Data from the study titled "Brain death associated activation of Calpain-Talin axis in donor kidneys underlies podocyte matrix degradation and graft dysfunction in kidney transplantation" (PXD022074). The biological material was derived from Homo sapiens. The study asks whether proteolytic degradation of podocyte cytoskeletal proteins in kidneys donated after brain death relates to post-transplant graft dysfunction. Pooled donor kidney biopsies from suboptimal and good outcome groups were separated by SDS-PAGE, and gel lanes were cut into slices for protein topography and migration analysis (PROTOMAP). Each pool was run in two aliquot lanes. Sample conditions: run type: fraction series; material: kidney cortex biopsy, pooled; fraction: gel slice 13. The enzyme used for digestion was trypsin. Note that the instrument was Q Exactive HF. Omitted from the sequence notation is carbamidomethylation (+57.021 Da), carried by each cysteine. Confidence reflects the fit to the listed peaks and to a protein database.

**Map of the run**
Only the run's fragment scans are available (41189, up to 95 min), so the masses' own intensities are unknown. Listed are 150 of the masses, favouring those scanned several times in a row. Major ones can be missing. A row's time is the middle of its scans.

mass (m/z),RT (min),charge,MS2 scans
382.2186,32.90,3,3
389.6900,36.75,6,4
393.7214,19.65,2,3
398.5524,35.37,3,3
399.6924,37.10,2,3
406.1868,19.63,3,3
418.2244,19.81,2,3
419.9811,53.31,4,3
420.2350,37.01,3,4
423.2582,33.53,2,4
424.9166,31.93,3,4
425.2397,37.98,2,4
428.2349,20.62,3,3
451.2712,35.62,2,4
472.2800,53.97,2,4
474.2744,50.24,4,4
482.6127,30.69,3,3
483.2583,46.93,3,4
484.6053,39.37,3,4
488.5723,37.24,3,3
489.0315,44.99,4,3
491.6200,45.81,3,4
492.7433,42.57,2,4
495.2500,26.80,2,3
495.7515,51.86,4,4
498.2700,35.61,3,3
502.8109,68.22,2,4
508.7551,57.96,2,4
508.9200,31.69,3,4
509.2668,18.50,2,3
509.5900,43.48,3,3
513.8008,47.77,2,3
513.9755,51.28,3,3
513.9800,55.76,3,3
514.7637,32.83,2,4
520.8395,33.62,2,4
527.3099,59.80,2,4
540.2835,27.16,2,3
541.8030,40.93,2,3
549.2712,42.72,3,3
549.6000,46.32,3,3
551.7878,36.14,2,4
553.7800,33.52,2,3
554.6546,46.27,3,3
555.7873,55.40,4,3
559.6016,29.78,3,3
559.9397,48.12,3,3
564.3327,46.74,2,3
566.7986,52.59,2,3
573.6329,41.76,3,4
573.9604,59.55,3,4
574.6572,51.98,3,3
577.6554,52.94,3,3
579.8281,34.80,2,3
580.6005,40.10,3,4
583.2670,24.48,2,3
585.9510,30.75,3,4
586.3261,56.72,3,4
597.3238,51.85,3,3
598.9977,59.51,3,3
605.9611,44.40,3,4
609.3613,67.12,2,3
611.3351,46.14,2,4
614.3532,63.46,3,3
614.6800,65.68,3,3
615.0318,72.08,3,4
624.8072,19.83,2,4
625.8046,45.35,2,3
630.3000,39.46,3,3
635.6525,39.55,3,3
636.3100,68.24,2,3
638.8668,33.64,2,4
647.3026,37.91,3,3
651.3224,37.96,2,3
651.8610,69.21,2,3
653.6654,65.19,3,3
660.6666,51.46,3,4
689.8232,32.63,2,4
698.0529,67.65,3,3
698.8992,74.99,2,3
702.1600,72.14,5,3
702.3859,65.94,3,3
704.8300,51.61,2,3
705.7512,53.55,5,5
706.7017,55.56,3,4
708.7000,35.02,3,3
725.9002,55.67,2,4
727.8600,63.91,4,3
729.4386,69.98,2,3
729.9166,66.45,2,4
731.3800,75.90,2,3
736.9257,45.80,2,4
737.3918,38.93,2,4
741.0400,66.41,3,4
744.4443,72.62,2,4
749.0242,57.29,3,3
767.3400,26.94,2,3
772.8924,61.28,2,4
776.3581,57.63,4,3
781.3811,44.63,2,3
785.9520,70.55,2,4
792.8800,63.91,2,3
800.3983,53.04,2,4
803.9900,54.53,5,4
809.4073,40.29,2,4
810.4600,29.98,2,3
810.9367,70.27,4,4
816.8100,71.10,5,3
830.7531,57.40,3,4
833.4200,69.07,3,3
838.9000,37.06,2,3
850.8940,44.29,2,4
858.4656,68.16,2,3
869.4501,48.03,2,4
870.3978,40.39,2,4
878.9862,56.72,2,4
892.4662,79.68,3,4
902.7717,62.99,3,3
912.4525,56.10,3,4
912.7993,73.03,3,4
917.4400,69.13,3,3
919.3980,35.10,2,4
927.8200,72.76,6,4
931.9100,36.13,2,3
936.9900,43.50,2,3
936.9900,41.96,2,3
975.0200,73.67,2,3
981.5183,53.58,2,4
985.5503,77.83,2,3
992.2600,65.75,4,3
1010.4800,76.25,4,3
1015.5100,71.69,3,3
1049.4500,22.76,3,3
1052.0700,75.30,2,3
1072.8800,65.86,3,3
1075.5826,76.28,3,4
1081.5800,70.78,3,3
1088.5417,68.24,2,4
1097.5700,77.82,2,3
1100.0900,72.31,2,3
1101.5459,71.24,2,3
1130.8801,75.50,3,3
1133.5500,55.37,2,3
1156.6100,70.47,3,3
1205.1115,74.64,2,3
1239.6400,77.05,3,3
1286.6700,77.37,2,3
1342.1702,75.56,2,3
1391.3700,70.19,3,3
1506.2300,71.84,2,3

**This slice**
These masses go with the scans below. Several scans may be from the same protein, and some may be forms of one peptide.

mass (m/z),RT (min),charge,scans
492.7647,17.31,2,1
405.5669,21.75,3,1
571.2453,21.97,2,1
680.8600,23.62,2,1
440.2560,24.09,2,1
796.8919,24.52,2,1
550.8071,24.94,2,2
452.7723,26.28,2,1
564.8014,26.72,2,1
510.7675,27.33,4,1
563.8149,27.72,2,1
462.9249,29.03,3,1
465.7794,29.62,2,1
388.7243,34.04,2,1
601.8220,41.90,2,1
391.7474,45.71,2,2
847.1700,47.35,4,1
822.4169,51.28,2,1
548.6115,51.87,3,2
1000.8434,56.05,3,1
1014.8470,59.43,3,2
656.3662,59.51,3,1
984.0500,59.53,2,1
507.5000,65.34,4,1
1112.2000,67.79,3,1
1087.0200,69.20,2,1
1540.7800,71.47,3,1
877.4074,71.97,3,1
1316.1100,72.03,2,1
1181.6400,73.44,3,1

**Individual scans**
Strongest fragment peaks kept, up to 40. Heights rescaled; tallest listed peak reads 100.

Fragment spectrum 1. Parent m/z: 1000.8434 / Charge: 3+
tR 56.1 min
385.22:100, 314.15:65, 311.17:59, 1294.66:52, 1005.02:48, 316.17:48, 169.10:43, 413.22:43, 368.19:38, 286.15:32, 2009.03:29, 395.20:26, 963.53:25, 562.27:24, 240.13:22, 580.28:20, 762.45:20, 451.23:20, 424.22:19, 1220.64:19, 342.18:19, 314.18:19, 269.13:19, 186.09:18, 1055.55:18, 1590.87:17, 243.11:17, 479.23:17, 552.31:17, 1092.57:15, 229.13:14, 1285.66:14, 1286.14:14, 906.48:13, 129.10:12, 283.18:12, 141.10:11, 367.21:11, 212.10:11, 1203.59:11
Proposed peptides:
#1 AGGAGVPAFYTPTGYGTLVQEGGSPIKYNK (90%)
From: Succinyl-CoA:3-ketoacid coenzyme A transferase 1, mitochondrial (OXCT1, P55809)
Identified fragments: 129.10 y1-18, 141.10 internal PA-28, 169.10 internal PA, 186.09 b3, 243.11 internal GGAG, 286.15 a5, 314.15 b5, 316.17 internal PAF, 385.22 a6, 395.20 b6-18, 413.22 b6, 424.22 y3, 479.23 internal PAFY, 552.31 y4, 580.28 internal PAFYT, 762.45 y6, 963.53 y9, 1005.02 y19(2+), 1055.55 y20(2+), 1092.57 y10, 1203.59 y11-17, 1220.64 y11, 1285.66 y24-18(2+), 1286.14 y24-17(2+), 1294.66 y24(2+), 2009.03 y19

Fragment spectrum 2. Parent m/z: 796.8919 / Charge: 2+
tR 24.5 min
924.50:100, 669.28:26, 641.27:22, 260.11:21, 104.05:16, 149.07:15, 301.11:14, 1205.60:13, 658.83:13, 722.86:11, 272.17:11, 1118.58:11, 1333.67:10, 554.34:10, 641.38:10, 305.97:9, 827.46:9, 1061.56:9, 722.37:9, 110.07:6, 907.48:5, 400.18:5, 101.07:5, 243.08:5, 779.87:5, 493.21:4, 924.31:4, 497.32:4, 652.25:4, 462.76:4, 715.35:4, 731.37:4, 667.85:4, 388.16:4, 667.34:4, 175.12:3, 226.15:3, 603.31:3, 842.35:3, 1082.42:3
Proposed peptides:
#1 MQQSGHPWSGPKPR (99%)
From: Peroxisomal bifunctional enzyme (EHHADH, Q08426)
Identified fragments: 101.07 immonium Q, 104.05 immonium M, 110.07 immonium H, 175.12 y1, 226.15 internal PK, 243.08 b2-17, 260.11 b2, 272.17 y2, 388.16 b3, 462.76 y8(2+), 497.32 y4, 554.34 y5, 603.31 y11(2+), 641.38 y6, 652.25 b6-17, 658.83 y12-17(2+), 667.34 y12(2+), 667.85 y12(2+) M+1, 669.28 b6, 722.37 y13-18(2+), 722.86 y13-17(2+), 731.37 y13(2+), 827.46 y7, 907.48 y8-17, 924.50 y8, 1061.56 y9, 1118.58 y10, 1205.60 y11, 1333.67 y12

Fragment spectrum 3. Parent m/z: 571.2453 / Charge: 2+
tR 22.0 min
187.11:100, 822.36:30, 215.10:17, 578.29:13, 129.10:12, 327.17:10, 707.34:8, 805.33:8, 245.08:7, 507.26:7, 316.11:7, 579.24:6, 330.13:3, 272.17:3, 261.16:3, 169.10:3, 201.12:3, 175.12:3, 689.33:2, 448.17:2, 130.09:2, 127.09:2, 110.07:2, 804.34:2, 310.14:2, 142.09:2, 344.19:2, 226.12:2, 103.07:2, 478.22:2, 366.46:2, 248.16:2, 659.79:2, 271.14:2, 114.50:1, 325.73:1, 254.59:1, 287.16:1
Proposed peptides:
#1 GTCEDASLCK selected as M+1 (65%)
#2 GTCDEASLCK selected as M+1 (5%)
The order of two neighbouring residues is in doubt.
From: Leucine carboxyl methyltransferase 1 (LCMT1, Q9UIC8), if the peptide is right
Identified fragments under the best match: 129.10 y1-18, 130.09 y1-17, 316.11 internal EDA, 507.26 y4, 578.29 y5, 804.34 y7-18, 805.33 y7-17, 822.36 y7

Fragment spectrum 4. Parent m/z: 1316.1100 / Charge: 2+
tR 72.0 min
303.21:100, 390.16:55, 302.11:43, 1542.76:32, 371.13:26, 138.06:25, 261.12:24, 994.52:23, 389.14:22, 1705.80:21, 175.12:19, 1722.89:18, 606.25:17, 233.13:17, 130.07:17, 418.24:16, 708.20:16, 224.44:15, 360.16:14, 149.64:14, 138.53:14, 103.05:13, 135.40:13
Proposed peptides:
#1 DWSFPYEYSYGLQGGMAFLDKR selected as M+1 (90%)
From: Atlastin-3 (ATL3, Q6DD88)
Identified fragments: 175.12 y1, 233.13 internal PY-28, 261.12 internal PY, 302.11 b2, 303.21 y2, 371.13 b3-18, 389.14 b3, 390.16 internal PYE, 418.24 y3, 994.52 y9, 1542.76 y14, 1705.80 y15

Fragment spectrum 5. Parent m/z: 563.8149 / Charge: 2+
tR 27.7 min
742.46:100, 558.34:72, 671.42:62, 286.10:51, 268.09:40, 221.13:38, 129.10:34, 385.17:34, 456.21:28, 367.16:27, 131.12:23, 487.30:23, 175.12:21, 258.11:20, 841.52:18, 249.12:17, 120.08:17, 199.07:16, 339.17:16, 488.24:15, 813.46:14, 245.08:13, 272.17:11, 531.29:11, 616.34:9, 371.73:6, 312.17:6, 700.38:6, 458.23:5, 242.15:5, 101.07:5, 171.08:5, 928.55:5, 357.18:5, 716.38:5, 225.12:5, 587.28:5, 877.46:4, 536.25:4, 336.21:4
Proposed peptides:
#1 [Delta:H(2)C(2)]-DGSVAIASKPR (85%)
From: Succinyl-CoA:3-ketoacid coenzyme A transferase 1, mitochondrial (OXCT1, P55809)
Identified fragments: 171.08 a2, 175.12 y1, 199.07 b2, 258.11 a3, 268.09 b3-18, 272.17 y2, 286.10 b3, 336.21 y6(2+), 357.18 a4, 367.16 b4-18, 371.73 y7(2+), 385.17 b4, 456.21 b5, 487.30 y4, 558.34 y5, 671.42 y6, 742.46 y7, 841.52 y8, 928.55 y9

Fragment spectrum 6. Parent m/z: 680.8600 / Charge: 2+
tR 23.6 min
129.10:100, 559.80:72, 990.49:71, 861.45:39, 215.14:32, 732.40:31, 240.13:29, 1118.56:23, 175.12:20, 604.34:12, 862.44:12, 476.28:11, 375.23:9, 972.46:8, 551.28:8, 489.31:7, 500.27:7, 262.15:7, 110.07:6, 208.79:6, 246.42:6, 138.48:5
Proposed peptides:
#1 LEKEEQQTLSR (99%)
From: E3 ubiquitin-protein ligase TRIM38 (TRIM38, O00635)
Identified fragments: 175.12 y1, 215.14 a2, 262.15 y2, 375.23 y3, 476.28 y4, 500.27 b4, 551.28 y9-17(2+), 559.80 y9(2+), 604.34 y5, 732.40 y6, 861.45 y7, 972.46 y8-18, 990.49 y8, 1118.56 y9

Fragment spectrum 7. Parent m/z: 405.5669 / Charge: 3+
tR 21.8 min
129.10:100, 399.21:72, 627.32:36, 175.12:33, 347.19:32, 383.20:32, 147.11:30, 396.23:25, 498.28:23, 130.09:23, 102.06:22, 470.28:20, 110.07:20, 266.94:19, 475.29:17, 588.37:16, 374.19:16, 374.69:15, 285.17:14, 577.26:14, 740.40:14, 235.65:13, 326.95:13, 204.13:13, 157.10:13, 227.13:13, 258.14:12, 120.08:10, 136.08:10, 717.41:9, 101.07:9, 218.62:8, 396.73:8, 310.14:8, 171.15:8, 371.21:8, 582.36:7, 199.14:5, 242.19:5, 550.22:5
Proposed peptides:
#1 RQNVELKAEK (99%)
From: Asparaginyl-tRNA synthetase (NARS2, Q96I59)
Identified fragments: 101.07 immonium Q, 102.06 immonium E, 129.10 y1-18, 130.09 y1-17, 147.11 y1, 258.14 y2-18, 285.17 b2, 347.19 y3, 371.21 a3, 399.21 b3, 470.28 a4, 475.29 y4, 498.28 b4, 588.37 y5, 627.32 b5, 717.41 y6

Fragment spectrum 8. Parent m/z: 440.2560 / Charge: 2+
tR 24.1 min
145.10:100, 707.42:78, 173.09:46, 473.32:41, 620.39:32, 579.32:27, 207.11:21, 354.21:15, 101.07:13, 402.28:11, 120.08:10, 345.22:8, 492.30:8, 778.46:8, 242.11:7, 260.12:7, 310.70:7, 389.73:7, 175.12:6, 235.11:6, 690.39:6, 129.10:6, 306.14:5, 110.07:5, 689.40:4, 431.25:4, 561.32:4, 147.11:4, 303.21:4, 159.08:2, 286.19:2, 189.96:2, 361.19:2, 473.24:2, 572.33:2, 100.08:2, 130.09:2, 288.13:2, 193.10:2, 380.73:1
Proposed peptides:
#1 TASFAVRK (99%)
From: Sorting and assembly machinery component 50 homolog (SAMM50, Q9Y512)
Identified fragments: 120.08 immonium F, 129.10 y1-18, 130.09 y1-17, 145.10 a2, 147.11 y1, 159.08 internal AS, 173.09 b2, 207.11 internal SF-28, 235.11 internal SF, 242.11 b3-18, 260.12 b3, 286.19 y2-17, 288.13 internal ASF-18, 303.21 y2, 306.14 internal ASF, 310.70 y5(2+), 354.21 y6(2+), 380.73 y7-18(2+), 389.73 y7(2+), 402.28 y3, 431.25 prec-18(2+), 473.32 y4, 620.39 y5, 689.40 y6-18, 690.39 y6-17, 707.42 y6, 778.46 y7

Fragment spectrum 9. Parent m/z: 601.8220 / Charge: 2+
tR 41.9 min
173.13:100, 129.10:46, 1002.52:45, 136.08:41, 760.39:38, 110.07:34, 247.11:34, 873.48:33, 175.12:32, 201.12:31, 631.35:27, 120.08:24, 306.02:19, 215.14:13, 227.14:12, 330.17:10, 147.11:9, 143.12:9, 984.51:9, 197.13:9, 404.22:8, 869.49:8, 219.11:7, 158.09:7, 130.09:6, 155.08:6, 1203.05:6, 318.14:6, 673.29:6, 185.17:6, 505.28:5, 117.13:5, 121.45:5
Proposed peptides:
#1 SIEIENLQTR (99%)
From: Rab11 family-interacting protein 3 (RAB11FIP3, O75154)
Identified fragments: 158.09 y1-17, 173.13 a2, 175.12 y1, 201.12 b2, 330.17 b3, 404.22 y3, 631.35 y5, 760.39 y6, 873.48 y7, 984.51 y8-18, 1002.52 y8

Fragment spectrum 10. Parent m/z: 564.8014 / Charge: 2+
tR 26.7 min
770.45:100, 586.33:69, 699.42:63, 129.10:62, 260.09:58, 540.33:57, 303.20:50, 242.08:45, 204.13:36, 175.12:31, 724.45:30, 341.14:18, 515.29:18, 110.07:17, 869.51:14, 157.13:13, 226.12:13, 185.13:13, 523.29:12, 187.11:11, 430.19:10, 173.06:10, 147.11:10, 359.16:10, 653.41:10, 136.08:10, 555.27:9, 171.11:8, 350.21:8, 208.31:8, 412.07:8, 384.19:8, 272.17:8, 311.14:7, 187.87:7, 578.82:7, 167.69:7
Proposed peptides:
#1 DGSVAIAS[Formyl]KPR (80%)
#2 DGSVAIASK[Formyl]PR (5%)
Positional isomers that this scan does not fully resolve.
From: Succinyl-CoA:3-ketoacid coenzyme A transferase 1, mitochondrial (OXCT1, P55809)
Identified fragments under the best match: 157.13 internal AI-28, 171.11 internal VA, 173.06 b2, 175.12 y1, 185.13 internal AI, 187.11 internal SV, 242.08 b3-18, 260.09 b3, 272.17 y2, 341.14 b4-18, 350.21 y6(2+), 359.16 b4, 430.19 b5, 515.29 y4, 586.33 y5, 699.42 y6, 770.45 y7, 869.51 y8

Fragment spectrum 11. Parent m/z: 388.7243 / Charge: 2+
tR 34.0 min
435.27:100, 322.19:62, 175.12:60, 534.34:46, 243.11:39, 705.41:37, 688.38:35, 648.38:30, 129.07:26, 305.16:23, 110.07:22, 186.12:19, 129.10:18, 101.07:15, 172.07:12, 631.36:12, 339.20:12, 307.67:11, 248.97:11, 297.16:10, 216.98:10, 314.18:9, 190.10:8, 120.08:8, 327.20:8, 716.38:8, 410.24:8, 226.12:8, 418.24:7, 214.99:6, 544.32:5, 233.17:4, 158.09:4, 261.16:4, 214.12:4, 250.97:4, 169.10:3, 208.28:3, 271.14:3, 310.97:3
Proposed peptides:
#1 AGNVIFR (99%)
From: Succinyl-CoA:3-ketoacid coenzyme A transferase 1, mitochondrial (OXCT1, P55809)
Identified fragments: 101.07 a2, 120.08 immonium F, 129.07 b2, 158.09 y1-17, 172.07 internal GN, 175.12 y1, 186.12 internal NV-28, 214.12 internal NV, 233.17 internal IF-28, 243.11 b3, 261.16 internal IF, 271.14 internal GNV, 305.16 y2-17, 322.19 y2, 327.20 internal NVI, 418.24 y3-17, 435.27 y3, 534.34 y4, 631.36 y5-17, 648.38 y5, 688.38 y6-17, 705.41 y6

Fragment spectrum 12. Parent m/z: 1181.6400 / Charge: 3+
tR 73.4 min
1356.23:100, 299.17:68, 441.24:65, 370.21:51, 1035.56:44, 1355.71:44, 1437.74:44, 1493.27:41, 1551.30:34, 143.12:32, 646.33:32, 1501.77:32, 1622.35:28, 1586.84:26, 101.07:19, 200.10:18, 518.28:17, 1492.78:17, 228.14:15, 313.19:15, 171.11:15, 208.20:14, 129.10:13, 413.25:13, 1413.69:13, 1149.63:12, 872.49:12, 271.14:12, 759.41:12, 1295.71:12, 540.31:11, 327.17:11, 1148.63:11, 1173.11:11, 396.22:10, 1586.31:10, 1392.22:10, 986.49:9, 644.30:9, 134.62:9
Proposed peptides:
#1 AVQAAVQ[Deamidated]YPYEVGIKKEEELFLYLLQSGQAR selected as M+1 (90%)
From: Peroxisomal bifunctional enzyme (EHHADH, Q08426)
Identified fragments: 101.07 immonium Q, 143.12 a2, 171.11 b2, 200.10 internal QA, 228.14 internal VQ, 271.14 internal QAA, 299.17 b3, 370.21 b4, 413.25 a5, 441.24 b5, 540.31 b6, 646.33 y6, 759.41 y7, 872.49 y8, 1035.56 y9, 1148.63 y10, 1149.63 y10 M+1, 1295.71 y11, 1355.71 y23(2+), 1392.22 b24(2+), 1492.78 y25-18(2+), 1493.27 y25-17(2+), 1501.77 y25(2+), 1551.30 y26(2+), 1586.84 y27(2+), 1622.35 y28(2+)

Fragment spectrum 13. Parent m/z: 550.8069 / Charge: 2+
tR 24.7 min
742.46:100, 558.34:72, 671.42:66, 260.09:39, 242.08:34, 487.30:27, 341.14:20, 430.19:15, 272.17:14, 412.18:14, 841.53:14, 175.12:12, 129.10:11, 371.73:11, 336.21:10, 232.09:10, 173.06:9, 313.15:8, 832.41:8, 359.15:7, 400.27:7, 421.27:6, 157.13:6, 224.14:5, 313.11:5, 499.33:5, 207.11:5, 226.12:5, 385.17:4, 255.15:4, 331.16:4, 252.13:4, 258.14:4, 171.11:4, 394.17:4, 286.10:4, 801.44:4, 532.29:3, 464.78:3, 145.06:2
Against scan 5, this peptide measures about 26.02 Da lighter. Shared peaks include scan 5's y2, y4, y5, y6, y6(2+), y7, y7(2+) and y8. Moved by the same mass: that scan's b2 to 173.06, b3 to 260.09, b4 to 359.15, b5 to 430.19.
Proposed peptides:
#1 DGSVAIASKPR (99%)
From: Succinyl-CoA:3-ketoacid coenzyme A transferase 1, mitochondrial (OXCT1, P55809)
Identified fragments: 145.06 a2, 171.11 internal VA, 173.06 b2, 175.12 y1, 232.09 a3, 242.08 b3-18, 255.15 y2-17, 258.14 internal SVA, 260.09 b3, 272.17 y2, 331.16 a4, 336.21 y6(2+), 341.14 b4-18, 359.15 b4, 371.73 y7(2+), 400.27 y3, 412.18 b5-18, 421.27 y8(2+), 430.19 b5, 464.78 y9(2+), 487.30 y4, 558.34 y5, 671.42 y6, 742.46 y7, 841.53 y8

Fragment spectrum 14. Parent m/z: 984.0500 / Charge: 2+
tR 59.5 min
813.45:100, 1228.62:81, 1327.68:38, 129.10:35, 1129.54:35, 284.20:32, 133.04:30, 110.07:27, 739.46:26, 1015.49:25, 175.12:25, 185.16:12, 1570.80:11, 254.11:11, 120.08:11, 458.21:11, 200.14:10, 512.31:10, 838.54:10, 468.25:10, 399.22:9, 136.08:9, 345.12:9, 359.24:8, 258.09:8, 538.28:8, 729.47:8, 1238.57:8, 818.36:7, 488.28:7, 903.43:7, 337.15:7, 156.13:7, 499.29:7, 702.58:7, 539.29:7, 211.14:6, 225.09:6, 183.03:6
Proposed peptides:
#1 LGILDKVVNSDPVEEAIR (90%)
From: Peroxisomal bifunctional enzyme (EHHADH, Q08426)
Identified fragments: 175.12 y1, 284.20 b3, 359.24 y3, 399.22 internal GILD, 488.28 y4, 512.31 b5, 739.46 b7, 813.45 y7, 838.54 b8, 1015.49 y9, 1129.54 y10, 1228.62 y11, 1327.68 y12, 1570.80 y14

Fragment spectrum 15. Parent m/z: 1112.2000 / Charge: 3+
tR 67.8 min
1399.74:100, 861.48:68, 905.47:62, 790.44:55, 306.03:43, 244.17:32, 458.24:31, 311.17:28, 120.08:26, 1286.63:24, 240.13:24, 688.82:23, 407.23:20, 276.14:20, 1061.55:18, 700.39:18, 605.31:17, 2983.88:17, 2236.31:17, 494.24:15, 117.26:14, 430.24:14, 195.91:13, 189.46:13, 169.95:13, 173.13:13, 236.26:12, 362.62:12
Proposed peptides:
#1 LLASEIYDILQSSNMADGDSFNEMNSRRR selected as M+2 (45%)
From: Armadillo repeat-containing protein 1 (ARMC1, Q9NVT9), if the peptide is right
Identified fragments: 120.08 immonium F, 244.17 y3(2+), 605.31 y9(2+), 790.44 b7, 905.47 b8

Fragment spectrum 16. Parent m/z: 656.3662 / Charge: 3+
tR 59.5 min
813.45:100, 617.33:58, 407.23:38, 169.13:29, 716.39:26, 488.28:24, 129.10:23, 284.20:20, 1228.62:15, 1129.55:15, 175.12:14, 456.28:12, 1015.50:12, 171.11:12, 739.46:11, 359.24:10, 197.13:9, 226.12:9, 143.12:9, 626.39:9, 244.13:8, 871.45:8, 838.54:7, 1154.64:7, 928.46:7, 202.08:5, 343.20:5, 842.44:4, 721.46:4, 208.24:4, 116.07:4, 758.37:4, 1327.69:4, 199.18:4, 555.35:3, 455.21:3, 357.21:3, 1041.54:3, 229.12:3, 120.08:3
Same neutral mass as scan 14, in a different charge state and at about the same time. Shared peaks include that scan's y1, y3, y4, y7, y9, y10, y11 and y12.
Proposed peptides:
#1 LGILDKVVNSDPVEEAIR (99%)
From: Peroxisomal bifunctional enzyme (EHHADH, Q08426)
Identified fragments: 143.12 a2, 169.13 internal PV-28, 171.11 b2, 175.12 y1, 197.13 internal PV, 202.08 internal NS, 229.12 internal LD, 244.13 internal DK, 284.20 b3, 343.20 internal DKV, 357.21 internal LDK, 359.24 y3, 407.23 y7(2+), 455.21 internal PVEE, 456.28 internal LDKV, 488.28 y4, 617.33 y5, 716.39 y6, 721.46 b7-18, 739.46 b7, 813.45 y7, 838.54 b8, 928.46 y8, 1015.50 y9, 1129.55 y10, 1154.64 b11, 1228.62 y11, 1327.69 y12

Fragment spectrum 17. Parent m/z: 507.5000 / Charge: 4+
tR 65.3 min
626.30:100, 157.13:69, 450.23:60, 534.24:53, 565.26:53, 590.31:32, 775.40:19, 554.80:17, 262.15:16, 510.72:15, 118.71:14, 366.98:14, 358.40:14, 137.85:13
Proposed peptides:
#1 RQVTRGYTQENQDTSSR selected as M+1 (55%)
From: E3 ubiquitin-protein ligase TRIM38 (TRIM38, O00635), if the peptide is right
Identified fragments: 262.15 y2, 450.23 y4, 565.26 y5

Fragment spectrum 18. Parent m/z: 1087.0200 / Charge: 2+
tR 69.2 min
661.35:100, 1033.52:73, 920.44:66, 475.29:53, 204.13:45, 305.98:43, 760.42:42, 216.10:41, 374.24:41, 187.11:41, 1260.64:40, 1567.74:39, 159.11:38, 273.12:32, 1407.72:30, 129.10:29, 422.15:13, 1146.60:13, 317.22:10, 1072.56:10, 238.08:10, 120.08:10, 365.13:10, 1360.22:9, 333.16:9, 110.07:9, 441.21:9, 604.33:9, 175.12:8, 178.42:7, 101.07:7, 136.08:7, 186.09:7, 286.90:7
Proposed peptides:
#1 SVSQGFCFNILCVGETGLGK (99%)
From: Septin-6 (SEPTIN6, Q14141)
Identified fragments: 101.07 immonium Q, 120.08 immonium F, 129.10 y1-18, 159.11 a2, 186.09 internal QG, 187.11 b2, 204.13 y2, 216.10 internal SQ, 273.12 internal SQG, 317.22 y3, 333.16 internal QGF, 365.13 internal GFC, 374.24 y4, 422.15 internal CFN, 441.21 b5-18, 475.29 y5, 604.33 y6, 661.35 y7, 760.42 y8, 920.44 y9, 1033.52 y10, 1146.60 y11, 1260.64 y12, 1407.72 y13, 1567.74 y14

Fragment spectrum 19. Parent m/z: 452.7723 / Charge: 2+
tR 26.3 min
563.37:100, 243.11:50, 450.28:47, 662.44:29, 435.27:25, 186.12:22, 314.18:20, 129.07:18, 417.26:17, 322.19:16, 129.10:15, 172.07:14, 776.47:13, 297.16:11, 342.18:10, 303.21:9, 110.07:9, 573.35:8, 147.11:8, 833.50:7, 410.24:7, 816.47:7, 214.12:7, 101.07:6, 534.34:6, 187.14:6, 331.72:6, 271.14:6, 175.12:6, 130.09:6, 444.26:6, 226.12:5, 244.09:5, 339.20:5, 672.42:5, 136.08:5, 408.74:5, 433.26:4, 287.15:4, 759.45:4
Relative to scan 11, the neutral mass is about 128.10 Da heavier. Recurring here: scan 11's b2 and b3. Moved by the same mass: scan 11's y1 to 303.21 (y2 here), y2 to 450.28 (y3 here), y3 to 563.37 (y4 here), y4 to 662.44 (y5 here), y5 to 776.47 (y6 here).
Proposed peptides:
#1 AGNVIFRK (99%)
From: Succinyl-CoA:3-ketoacid coenzyme A transferase 1, mitochondrial (OXCT1, P55809)
Identified fragments: 101.07 a2, 129.07 b2, 129.10 y1-18, 130.09 y1-17, 147.11 y1, 172.07 internal GN, 186.12 internal NV-28, 214.12 internal NV, 243.11 b3, 271.14 internal GNV, 303.21 y2, 314.18 a4, 331.72 y5(2+), 342.18 b4, 408.74 y7-17(2+), 417.26 y7(2+), 433.26 y3-17, 444.26 prec-17(2+), 450.28 y3, 563.37 y4, 662.44 y5, 759.45 y6-17, 776.47 y6, 816.47 y7-17, 833.50 y7

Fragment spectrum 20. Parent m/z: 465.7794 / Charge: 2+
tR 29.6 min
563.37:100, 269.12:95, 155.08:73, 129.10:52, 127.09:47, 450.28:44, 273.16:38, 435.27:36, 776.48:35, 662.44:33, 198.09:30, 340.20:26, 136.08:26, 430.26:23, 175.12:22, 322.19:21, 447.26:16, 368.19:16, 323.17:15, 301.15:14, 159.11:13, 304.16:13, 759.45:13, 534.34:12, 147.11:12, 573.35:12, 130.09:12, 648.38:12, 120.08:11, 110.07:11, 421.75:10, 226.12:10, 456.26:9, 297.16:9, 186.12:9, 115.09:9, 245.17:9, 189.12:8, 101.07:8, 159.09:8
Relative to scan 19, this peptide measures about 26.01 Da heavier. Shared peaks include that scan's y1, y3, y4, y5 and y6. Shifted by that mass: scan 19's b2 to 155.08, b3 to 269.12, b4 to 368.19.
Proposed peptides:
#1 [Delta:H(2)C(2)]-AGNVIFRK (75%)
From: Succinyl-CoA:3-ketoacid coenzyme A transferase 1, mitochondrial (OXCT1, P55809), if the peptide is right
Identified fragments: 120.08 immonium F, 127.09 a2, 129.10 y1-18, 130.09 y1-17, 147.11 y1, 155.08 b2, 269.12 b3, 340.20 a4, 368.19 b4, 450.28 y3, 563.37 y4, 662.44 y5, 759.45 y6-17, 776.48 y6

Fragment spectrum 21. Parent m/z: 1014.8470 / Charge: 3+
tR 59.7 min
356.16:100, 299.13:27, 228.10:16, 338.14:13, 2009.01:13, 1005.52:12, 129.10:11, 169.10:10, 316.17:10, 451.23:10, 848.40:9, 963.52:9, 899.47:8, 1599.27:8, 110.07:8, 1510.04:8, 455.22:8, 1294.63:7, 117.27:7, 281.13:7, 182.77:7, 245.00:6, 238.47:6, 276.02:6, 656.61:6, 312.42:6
Proposed peptides:
#1 [Acetyl]-AGGAGVPAFYTPTGYGTLVQEGGSPIKYNK (40%)
From: Succinyl-CoA:3-ketoacid coenzyme A transferase 1, mitochondrial (OXCT1, P55809), if the peptide is right
Identified fragments: 129.10 y1-18, 169.10 internal PA, 228.10 b3, 281.13 b4-18, 299.13 b4, 316.17 internal PAF, 338.14 b5-18, 356.16 b5, 455.22 b6, 963.52 y9, 1294.63 y24(2+), 2009.01 y19

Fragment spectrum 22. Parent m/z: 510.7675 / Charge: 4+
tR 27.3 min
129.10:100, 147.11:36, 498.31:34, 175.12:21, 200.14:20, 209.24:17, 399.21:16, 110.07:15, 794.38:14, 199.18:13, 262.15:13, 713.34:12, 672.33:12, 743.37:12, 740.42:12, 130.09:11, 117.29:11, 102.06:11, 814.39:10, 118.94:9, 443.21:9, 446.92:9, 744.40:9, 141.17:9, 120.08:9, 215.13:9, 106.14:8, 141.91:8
Proposed peptides:
#1 RVLELEKDTAATGEQHSR (90%)
From: Rab11 family-interacting protein 3 (RAB11FIP3, O75154)
Identified fragments: 102.06 immonium E, 110.07 immonium H, 175.12 y1, 262.15 y2, 399.21 y3, 443.21 y8(2+), 498.31 b4, 713.34 y6, 740.42 b6, 814.39 y7

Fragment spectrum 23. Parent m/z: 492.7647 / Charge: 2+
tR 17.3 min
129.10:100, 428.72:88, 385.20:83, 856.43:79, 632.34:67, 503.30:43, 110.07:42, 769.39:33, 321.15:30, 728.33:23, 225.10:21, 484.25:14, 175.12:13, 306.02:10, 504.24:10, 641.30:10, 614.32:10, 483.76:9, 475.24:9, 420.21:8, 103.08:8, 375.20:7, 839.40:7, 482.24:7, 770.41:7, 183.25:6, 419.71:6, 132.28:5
Proposed peptides:
#1 KSHEAREK (99%)
From: Sorting and assembly machinery component 50 homolog (SAMM50, Q9Y512)
Identified fragments: 110.07 immonium H, 129.10 y1-18, 225.10 internal SH, 385.20 y6(2+), 419.71 b7(2+), 420.21 y7-17(2+), 428.72 y7(2+), 482.24 b4, 483.76 prec-18(2+), 484.25 prec-17(2+), 503.30 y4, 614.32 y5-18, 632.34 y5, 769.39 y6, 839.40 y7-17, 856.43 y7

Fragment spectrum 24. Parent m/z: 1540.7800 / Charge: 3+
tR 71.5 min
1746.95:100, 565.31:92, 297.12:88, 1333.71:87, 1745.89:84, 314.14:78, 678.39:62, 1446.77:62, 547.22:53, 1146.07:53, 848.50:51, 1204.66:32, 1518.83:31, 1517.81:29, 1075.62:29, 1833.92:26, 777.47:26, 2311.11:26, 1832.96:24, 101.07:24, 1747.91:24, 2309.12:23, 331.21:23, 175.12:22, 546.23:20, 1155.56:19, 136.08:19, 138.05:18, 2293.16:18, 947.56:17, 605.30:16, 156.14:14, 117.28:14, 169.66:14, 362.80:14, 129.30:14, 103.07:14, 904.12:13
Proposed peptides: no confident match

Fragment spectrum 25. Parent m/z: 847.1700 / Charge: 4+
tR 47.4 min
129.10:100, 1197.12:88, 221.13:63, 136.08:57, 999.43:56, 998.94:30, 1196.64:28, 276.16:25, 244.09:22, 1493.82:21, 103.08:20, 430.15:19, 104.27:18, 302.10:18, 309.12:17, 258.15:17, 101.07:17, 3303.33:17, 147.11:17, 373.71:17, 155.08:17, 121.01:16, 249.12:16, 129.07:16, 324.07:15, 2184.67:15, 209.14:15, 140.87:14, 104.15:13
Proposed peptides:
#1 GADDAMESSKPGPVQVVLVQKDQHSFELDEK selected as M+2 (40%)
#2 GADDAMESSKPGPVQVVLVQKDQ[Deamidated]HSFELDEK selected as M+1 (5%)
#3 GADDAMESSKPGPVQ[Deamidated]VVLVQKDQHSFELDEK selected as M+1 (5%)
#4 GADDAMESSKPGPVQVVLVQ[Deamidated]KDQHSFELDEK selected as M+1 (5%)
A deamidated peptide is hard to tell from a heavier isotope of the unmodified one.
From: Atlastin-3 (ATL3, Q6DD88), if the peptide is right
Identified fragments under the best match: 101.07 a2, 129.07 b2, 129.10 y1-18, 147.11 y1, 244.09 b3, 258.15 y2-18, 276.16 y2, 430.15 b5, 1196.64 y21(2+)

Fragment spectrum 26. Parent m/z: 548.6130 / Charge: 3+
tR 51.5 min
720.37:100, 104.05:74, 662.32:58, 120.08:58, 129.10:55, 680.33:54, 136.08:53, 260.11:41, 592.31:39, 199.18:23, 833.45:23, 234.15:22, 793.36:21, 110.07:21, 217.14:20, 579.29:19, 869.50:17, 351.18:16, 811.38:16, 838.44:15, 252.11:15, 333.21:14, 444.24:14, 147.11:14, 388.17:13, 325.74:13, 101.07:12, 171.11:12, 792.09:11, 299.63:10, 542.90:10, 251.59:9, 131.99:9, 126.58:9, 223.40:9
Proposed peptides:
#1 GGHVDLTMLGAMQVSK (99%)
From: Succinyl-CoA:3-ketoacid coenzyme A transferase 1, mitochondrial (OXCT1, P55809)
Identified fragments: 101.07 immonium Q, 104.05 immonium M, 110.07 immonium H, 129.10 y1-18, 147.11 y1, 171.11 internal LG, 234.15 y2, 252.11 b3, 260.11 internal MQ, 333.21 y3, 351.18 b4, 388.17 internal GAMQ, 444.24 y4-17, 579.29 b6, 592.31 y5, 662.32 b7-18, 680.33 b7, 720.37 y7, 793.36 b8-18, 811.38 b8, 833.45 y8

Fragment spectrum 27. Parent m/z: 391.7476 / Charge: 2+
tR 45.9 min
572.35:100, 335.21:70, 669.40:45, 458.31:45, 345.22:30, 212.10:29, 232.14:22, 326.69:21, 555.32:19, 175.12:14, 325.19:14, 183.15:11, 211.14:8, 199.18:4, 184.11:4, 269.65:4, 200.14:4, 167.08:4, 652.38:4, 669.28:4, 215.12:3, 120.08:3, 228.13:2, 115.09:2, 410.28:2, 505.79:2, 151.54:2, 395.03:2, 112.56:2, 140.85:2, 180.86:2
Proposed peptides:
#1 LPNLLGR (99%)
From: Sorting and assembly machinery component 50 homolog (SAMM50, Q9Y512)
Identified fragments: 175.12 y1, 183.15 a2, 184.11 internal PN-28, 200.14 internal NL-28, 211.14 b2, 212.10 internal PN, 215.12 y2-17, 228.13 internal NL, 232.14 y2, 325.19 b3, 326.69 y6-17(2+), 335.21 y6(2+), 345.22 y3, 458.31 y4, 572.35 y5, 652.38 y6-17, 669.40 y6

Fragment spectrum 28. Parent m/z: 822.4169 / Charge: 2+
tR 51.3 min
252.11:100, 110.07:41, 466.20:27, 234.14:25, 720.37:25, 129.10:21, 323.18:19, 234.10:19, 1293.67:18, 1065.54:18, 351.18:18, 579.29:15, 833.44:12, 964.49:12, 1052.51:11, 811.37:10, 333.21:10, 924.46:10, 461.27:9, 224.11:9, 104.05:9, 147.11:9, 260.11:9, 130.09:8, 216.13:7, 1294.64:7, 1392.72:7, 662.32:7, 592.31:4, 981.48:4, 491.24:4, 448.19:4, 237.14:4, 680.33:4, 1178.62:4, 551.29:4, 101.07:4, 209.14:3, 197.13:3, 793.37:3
The same neutral mass as scan 26, in a different charge state and at about the same time. Shared peaks include scan 26's b6, b7, b8, y1, y2, y3, y5 and y7.
Proposed peptides:
#1 GGHVDLTMLGAMQVSK (99%)
From: Succinyl-CoA:3-ketoacid coenzyme A transferase 1, mitochondrial (OXCT1, P55809)
Identified fragments: 101.07 immonium Q, 104.05 immonium M, 110.07 immonium H, 129.10 y1-18, 130.09 y1-17, 147.11 y1, 209.14 internal HV-28, 216.13 y2-18, 224.11 a3, 234.10 b3-18, 234.14 y2, 237.14 internal HV, 252.11 b3, 260.11 internal MQ, 323.18 a4, 333.21 y3, 351.18 b4, 448.19 b5-18, 461.27 y4, 466.20 b5, 491.24 b10(2+), 551.29 a6, 579.29 b6, 592.31 y5, 662.32 b7-18, 680.33 b7, 720.37 y7, 793.37 b8-18, 811.37 b8, 924.46 b9, 964.49 y9, 981.48 b10, 1052.51 b11, 1065.54 y10, 1178.62 y11, 1392.72 y13

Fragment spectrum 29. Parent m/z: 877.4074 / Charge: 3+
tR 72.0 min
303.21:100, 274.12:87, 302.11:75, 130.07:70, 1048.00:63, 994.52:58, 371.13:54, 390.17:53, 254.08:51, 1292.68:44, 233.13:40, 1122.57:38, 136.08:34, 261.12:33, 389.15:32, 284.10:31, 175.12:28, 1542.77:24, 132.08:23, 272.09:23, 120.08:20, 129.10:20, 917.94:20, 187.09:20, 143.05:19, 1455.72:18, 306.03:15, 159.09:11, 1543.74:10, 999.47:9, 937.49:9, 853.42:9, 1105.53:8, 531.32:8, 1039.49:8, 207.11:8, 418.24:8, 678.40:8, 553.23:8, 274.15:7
Proposed peptides:
#1 DWSFPYEYSYGLQGGMAFLDKR (99%)
From: Atlastin-3 (ATL3, Q6DD88)
Identified fragments: 120.08 immonium F, 136.08 immonium Y, 159.09 immonium W, 175.12 y1, 233.13 internal PY-28, 261.12 internal PY, 274.12 a2, 284.10 b2-18, 302.11 b2, 303.21 y2, 371.13 b3-18, 389.15 b3, 390.17 internal PYE, 418.24 y3, 531.32 y4, 553.23 internal PYEY, 678.40 y5, 853.42 y15(2+), 917.94 y16(2+), 937.49 y8, 994.52 y9, 999.47 y17(2+), 1039.49 y18-17(2+), 1048.00 y18(2+), 1122.57 y10, 1292.68 y12, 1542.77 y14

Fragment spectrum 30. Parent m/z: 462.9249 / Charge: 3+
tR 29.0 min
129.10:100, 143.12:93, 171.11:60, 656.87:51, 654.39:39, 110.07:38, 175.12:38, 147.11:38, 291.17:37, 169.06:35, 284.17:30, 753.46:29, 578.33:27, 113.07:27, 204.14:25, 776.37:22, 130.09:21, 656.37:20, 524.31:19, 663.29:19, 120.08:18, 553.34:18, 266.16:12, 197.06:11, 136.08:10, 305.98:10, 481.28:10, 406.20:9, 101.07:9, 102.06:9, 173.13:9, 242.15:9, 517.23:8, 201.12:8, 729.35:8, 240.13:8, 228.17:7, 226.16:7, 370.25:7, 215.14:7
Proposed peptides:
#1 IKQIQLEQDSGK (99%)
From: Glutamyl-tRNA(Gln) amidotransferase subunit B, mitochondrial (GATB, O75879)
Identified fragments: 101.07 immonium Q, 102.06 immonium E, 129.10 y1-18, 130.09 y1-17, 147.11 y1, 204.14 y2, 291.17 y3, 370.25 b3, 406.20 y4, 517.23 y5-17, 663.29 y6, 776.37 y7

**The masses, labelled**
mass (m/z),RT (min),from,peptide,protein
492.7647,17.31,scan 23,KSHEAREK,SAMM50
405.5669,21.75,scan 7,RQNVELKAEK,NARS2
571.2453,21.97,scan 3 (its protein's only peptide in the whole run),GTCEDASLCK selected as M+1 (uncertain),"LCMT1, if the peptide is right (rests on one peptide)"
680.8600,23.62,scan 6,LEKEEQQTLSR,TRIM38
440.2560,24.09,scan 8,TASFAVRK,SAMM50
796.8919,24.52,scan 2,MQQSGHPWSGPKPR,EHHADH
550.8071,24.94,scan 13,DGSVAIASKPR,OXCT1
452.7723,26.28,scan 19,AGNVIFRK,OXCT1
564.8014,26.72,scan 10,DGSVAIAS[Formyl]KPR (site uncertain),OXCT1
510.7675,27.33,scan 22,RVLELEKDTAATGEQHSR,RAB11FIP3
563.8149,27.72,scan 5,[Delta:H(2)C(2)]-DGSVAIASKPR,OXCT1
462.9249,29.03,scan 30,IKQIQLEQDSGK,GATB
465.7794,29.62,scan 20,[Delta:H(2)C(2)]-AGNVIFRK (uncertain),"OXCT1, if the peptide is right"
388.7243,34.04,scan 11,AGNVIFR,OXCT1
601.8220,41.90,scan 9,SIEIENLQTR,RAB11FIP3
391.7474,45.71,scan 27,LPNLLGR,SAMM50
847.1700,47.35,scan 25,GADDAMESSKPGPVQVVLVQKDQHSFELDEK selected as M+2 (only a guess),"ATL3, if the peptide is right"
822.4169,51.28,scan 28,GGHVDLTMLGAMQVSK,OXCT1
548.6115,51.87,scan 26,GGHVDLTMLGAMQVSK,OXCT1
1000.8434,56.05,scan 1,AGGAGVPAFYTPTGYGTLVQEGGSPIKYNK,OXCT1
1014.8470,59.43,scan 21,[Acetyl]-AGGAGVPAFYTPTGYGTLVQEGGSPIKYNK (only a guess),"OXCT1, if the peptide is right"
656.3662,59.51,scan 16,LGILDKVVNSDPVEEAIR,EHHADH
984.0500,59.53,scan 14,LGILDKVVNSDPVEEAIR,EHHADH
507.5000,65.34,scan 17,RQVTRGYTQENQDTSSR selected as M+1 (uncertain),"TRIM38, if the peptide is right"
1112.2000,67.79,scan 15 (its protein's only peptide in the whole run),LLASEIYDILQSSNMADGDSFNEMNSRRR selected as M+2 (only a guess),"ARMC1, if the peptide is right (rests on one peptide)"
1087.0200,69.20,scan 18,SVSQGFCFNILCVGETGLGK,SEPTIN6
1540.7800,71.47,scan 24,unknown,-
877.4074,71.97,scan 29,DWSFPYEYSYGLQGGMAFLDKR,ATL3
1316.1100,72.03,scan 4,DWSFPYEYSYGLQGGMAFLDKR selected as M+1,ATL3
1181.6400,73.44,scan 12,AVQAAVQ[Deamidated]YPYEVGIKKEEELFLYLLQSGQAR selected as M+1,EHHADH

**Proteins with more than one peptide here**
- Scans 1, 5, 10, 11, 13, 19, 26 and 28: 5 peptides of Succinyl-CoA:3-ketoacid coenzyme A transferase 1, mitochondrial (OXCT1, P55809). These scans cover residues 147-187, 218-225 and 391-406 of its 520 residues. Scans 20 and 21 may belong here too.
- Scans 2, 12, 14 and 16: 3 peptides of Peroxisomal bifunctional enzyme (EHHADH, Q08426). These scans cover residues 166-183, 236-266 and 351-364 of its 723 residues.
- Scans 8, 23 and 27: 3 peptides of Sorting and assembly machinery component 50 homolog (SAMM50, Q9Y512). These scans cover residues 82-89, 149-155 and 241-248 of its 469 residues.
- Scans 9 and 22: 2 peptides of Rab11 family-interacting protein 3 (RAB11FIP3, O75154). These scans cover residues 472-489 and 538-547 of its 756 residues.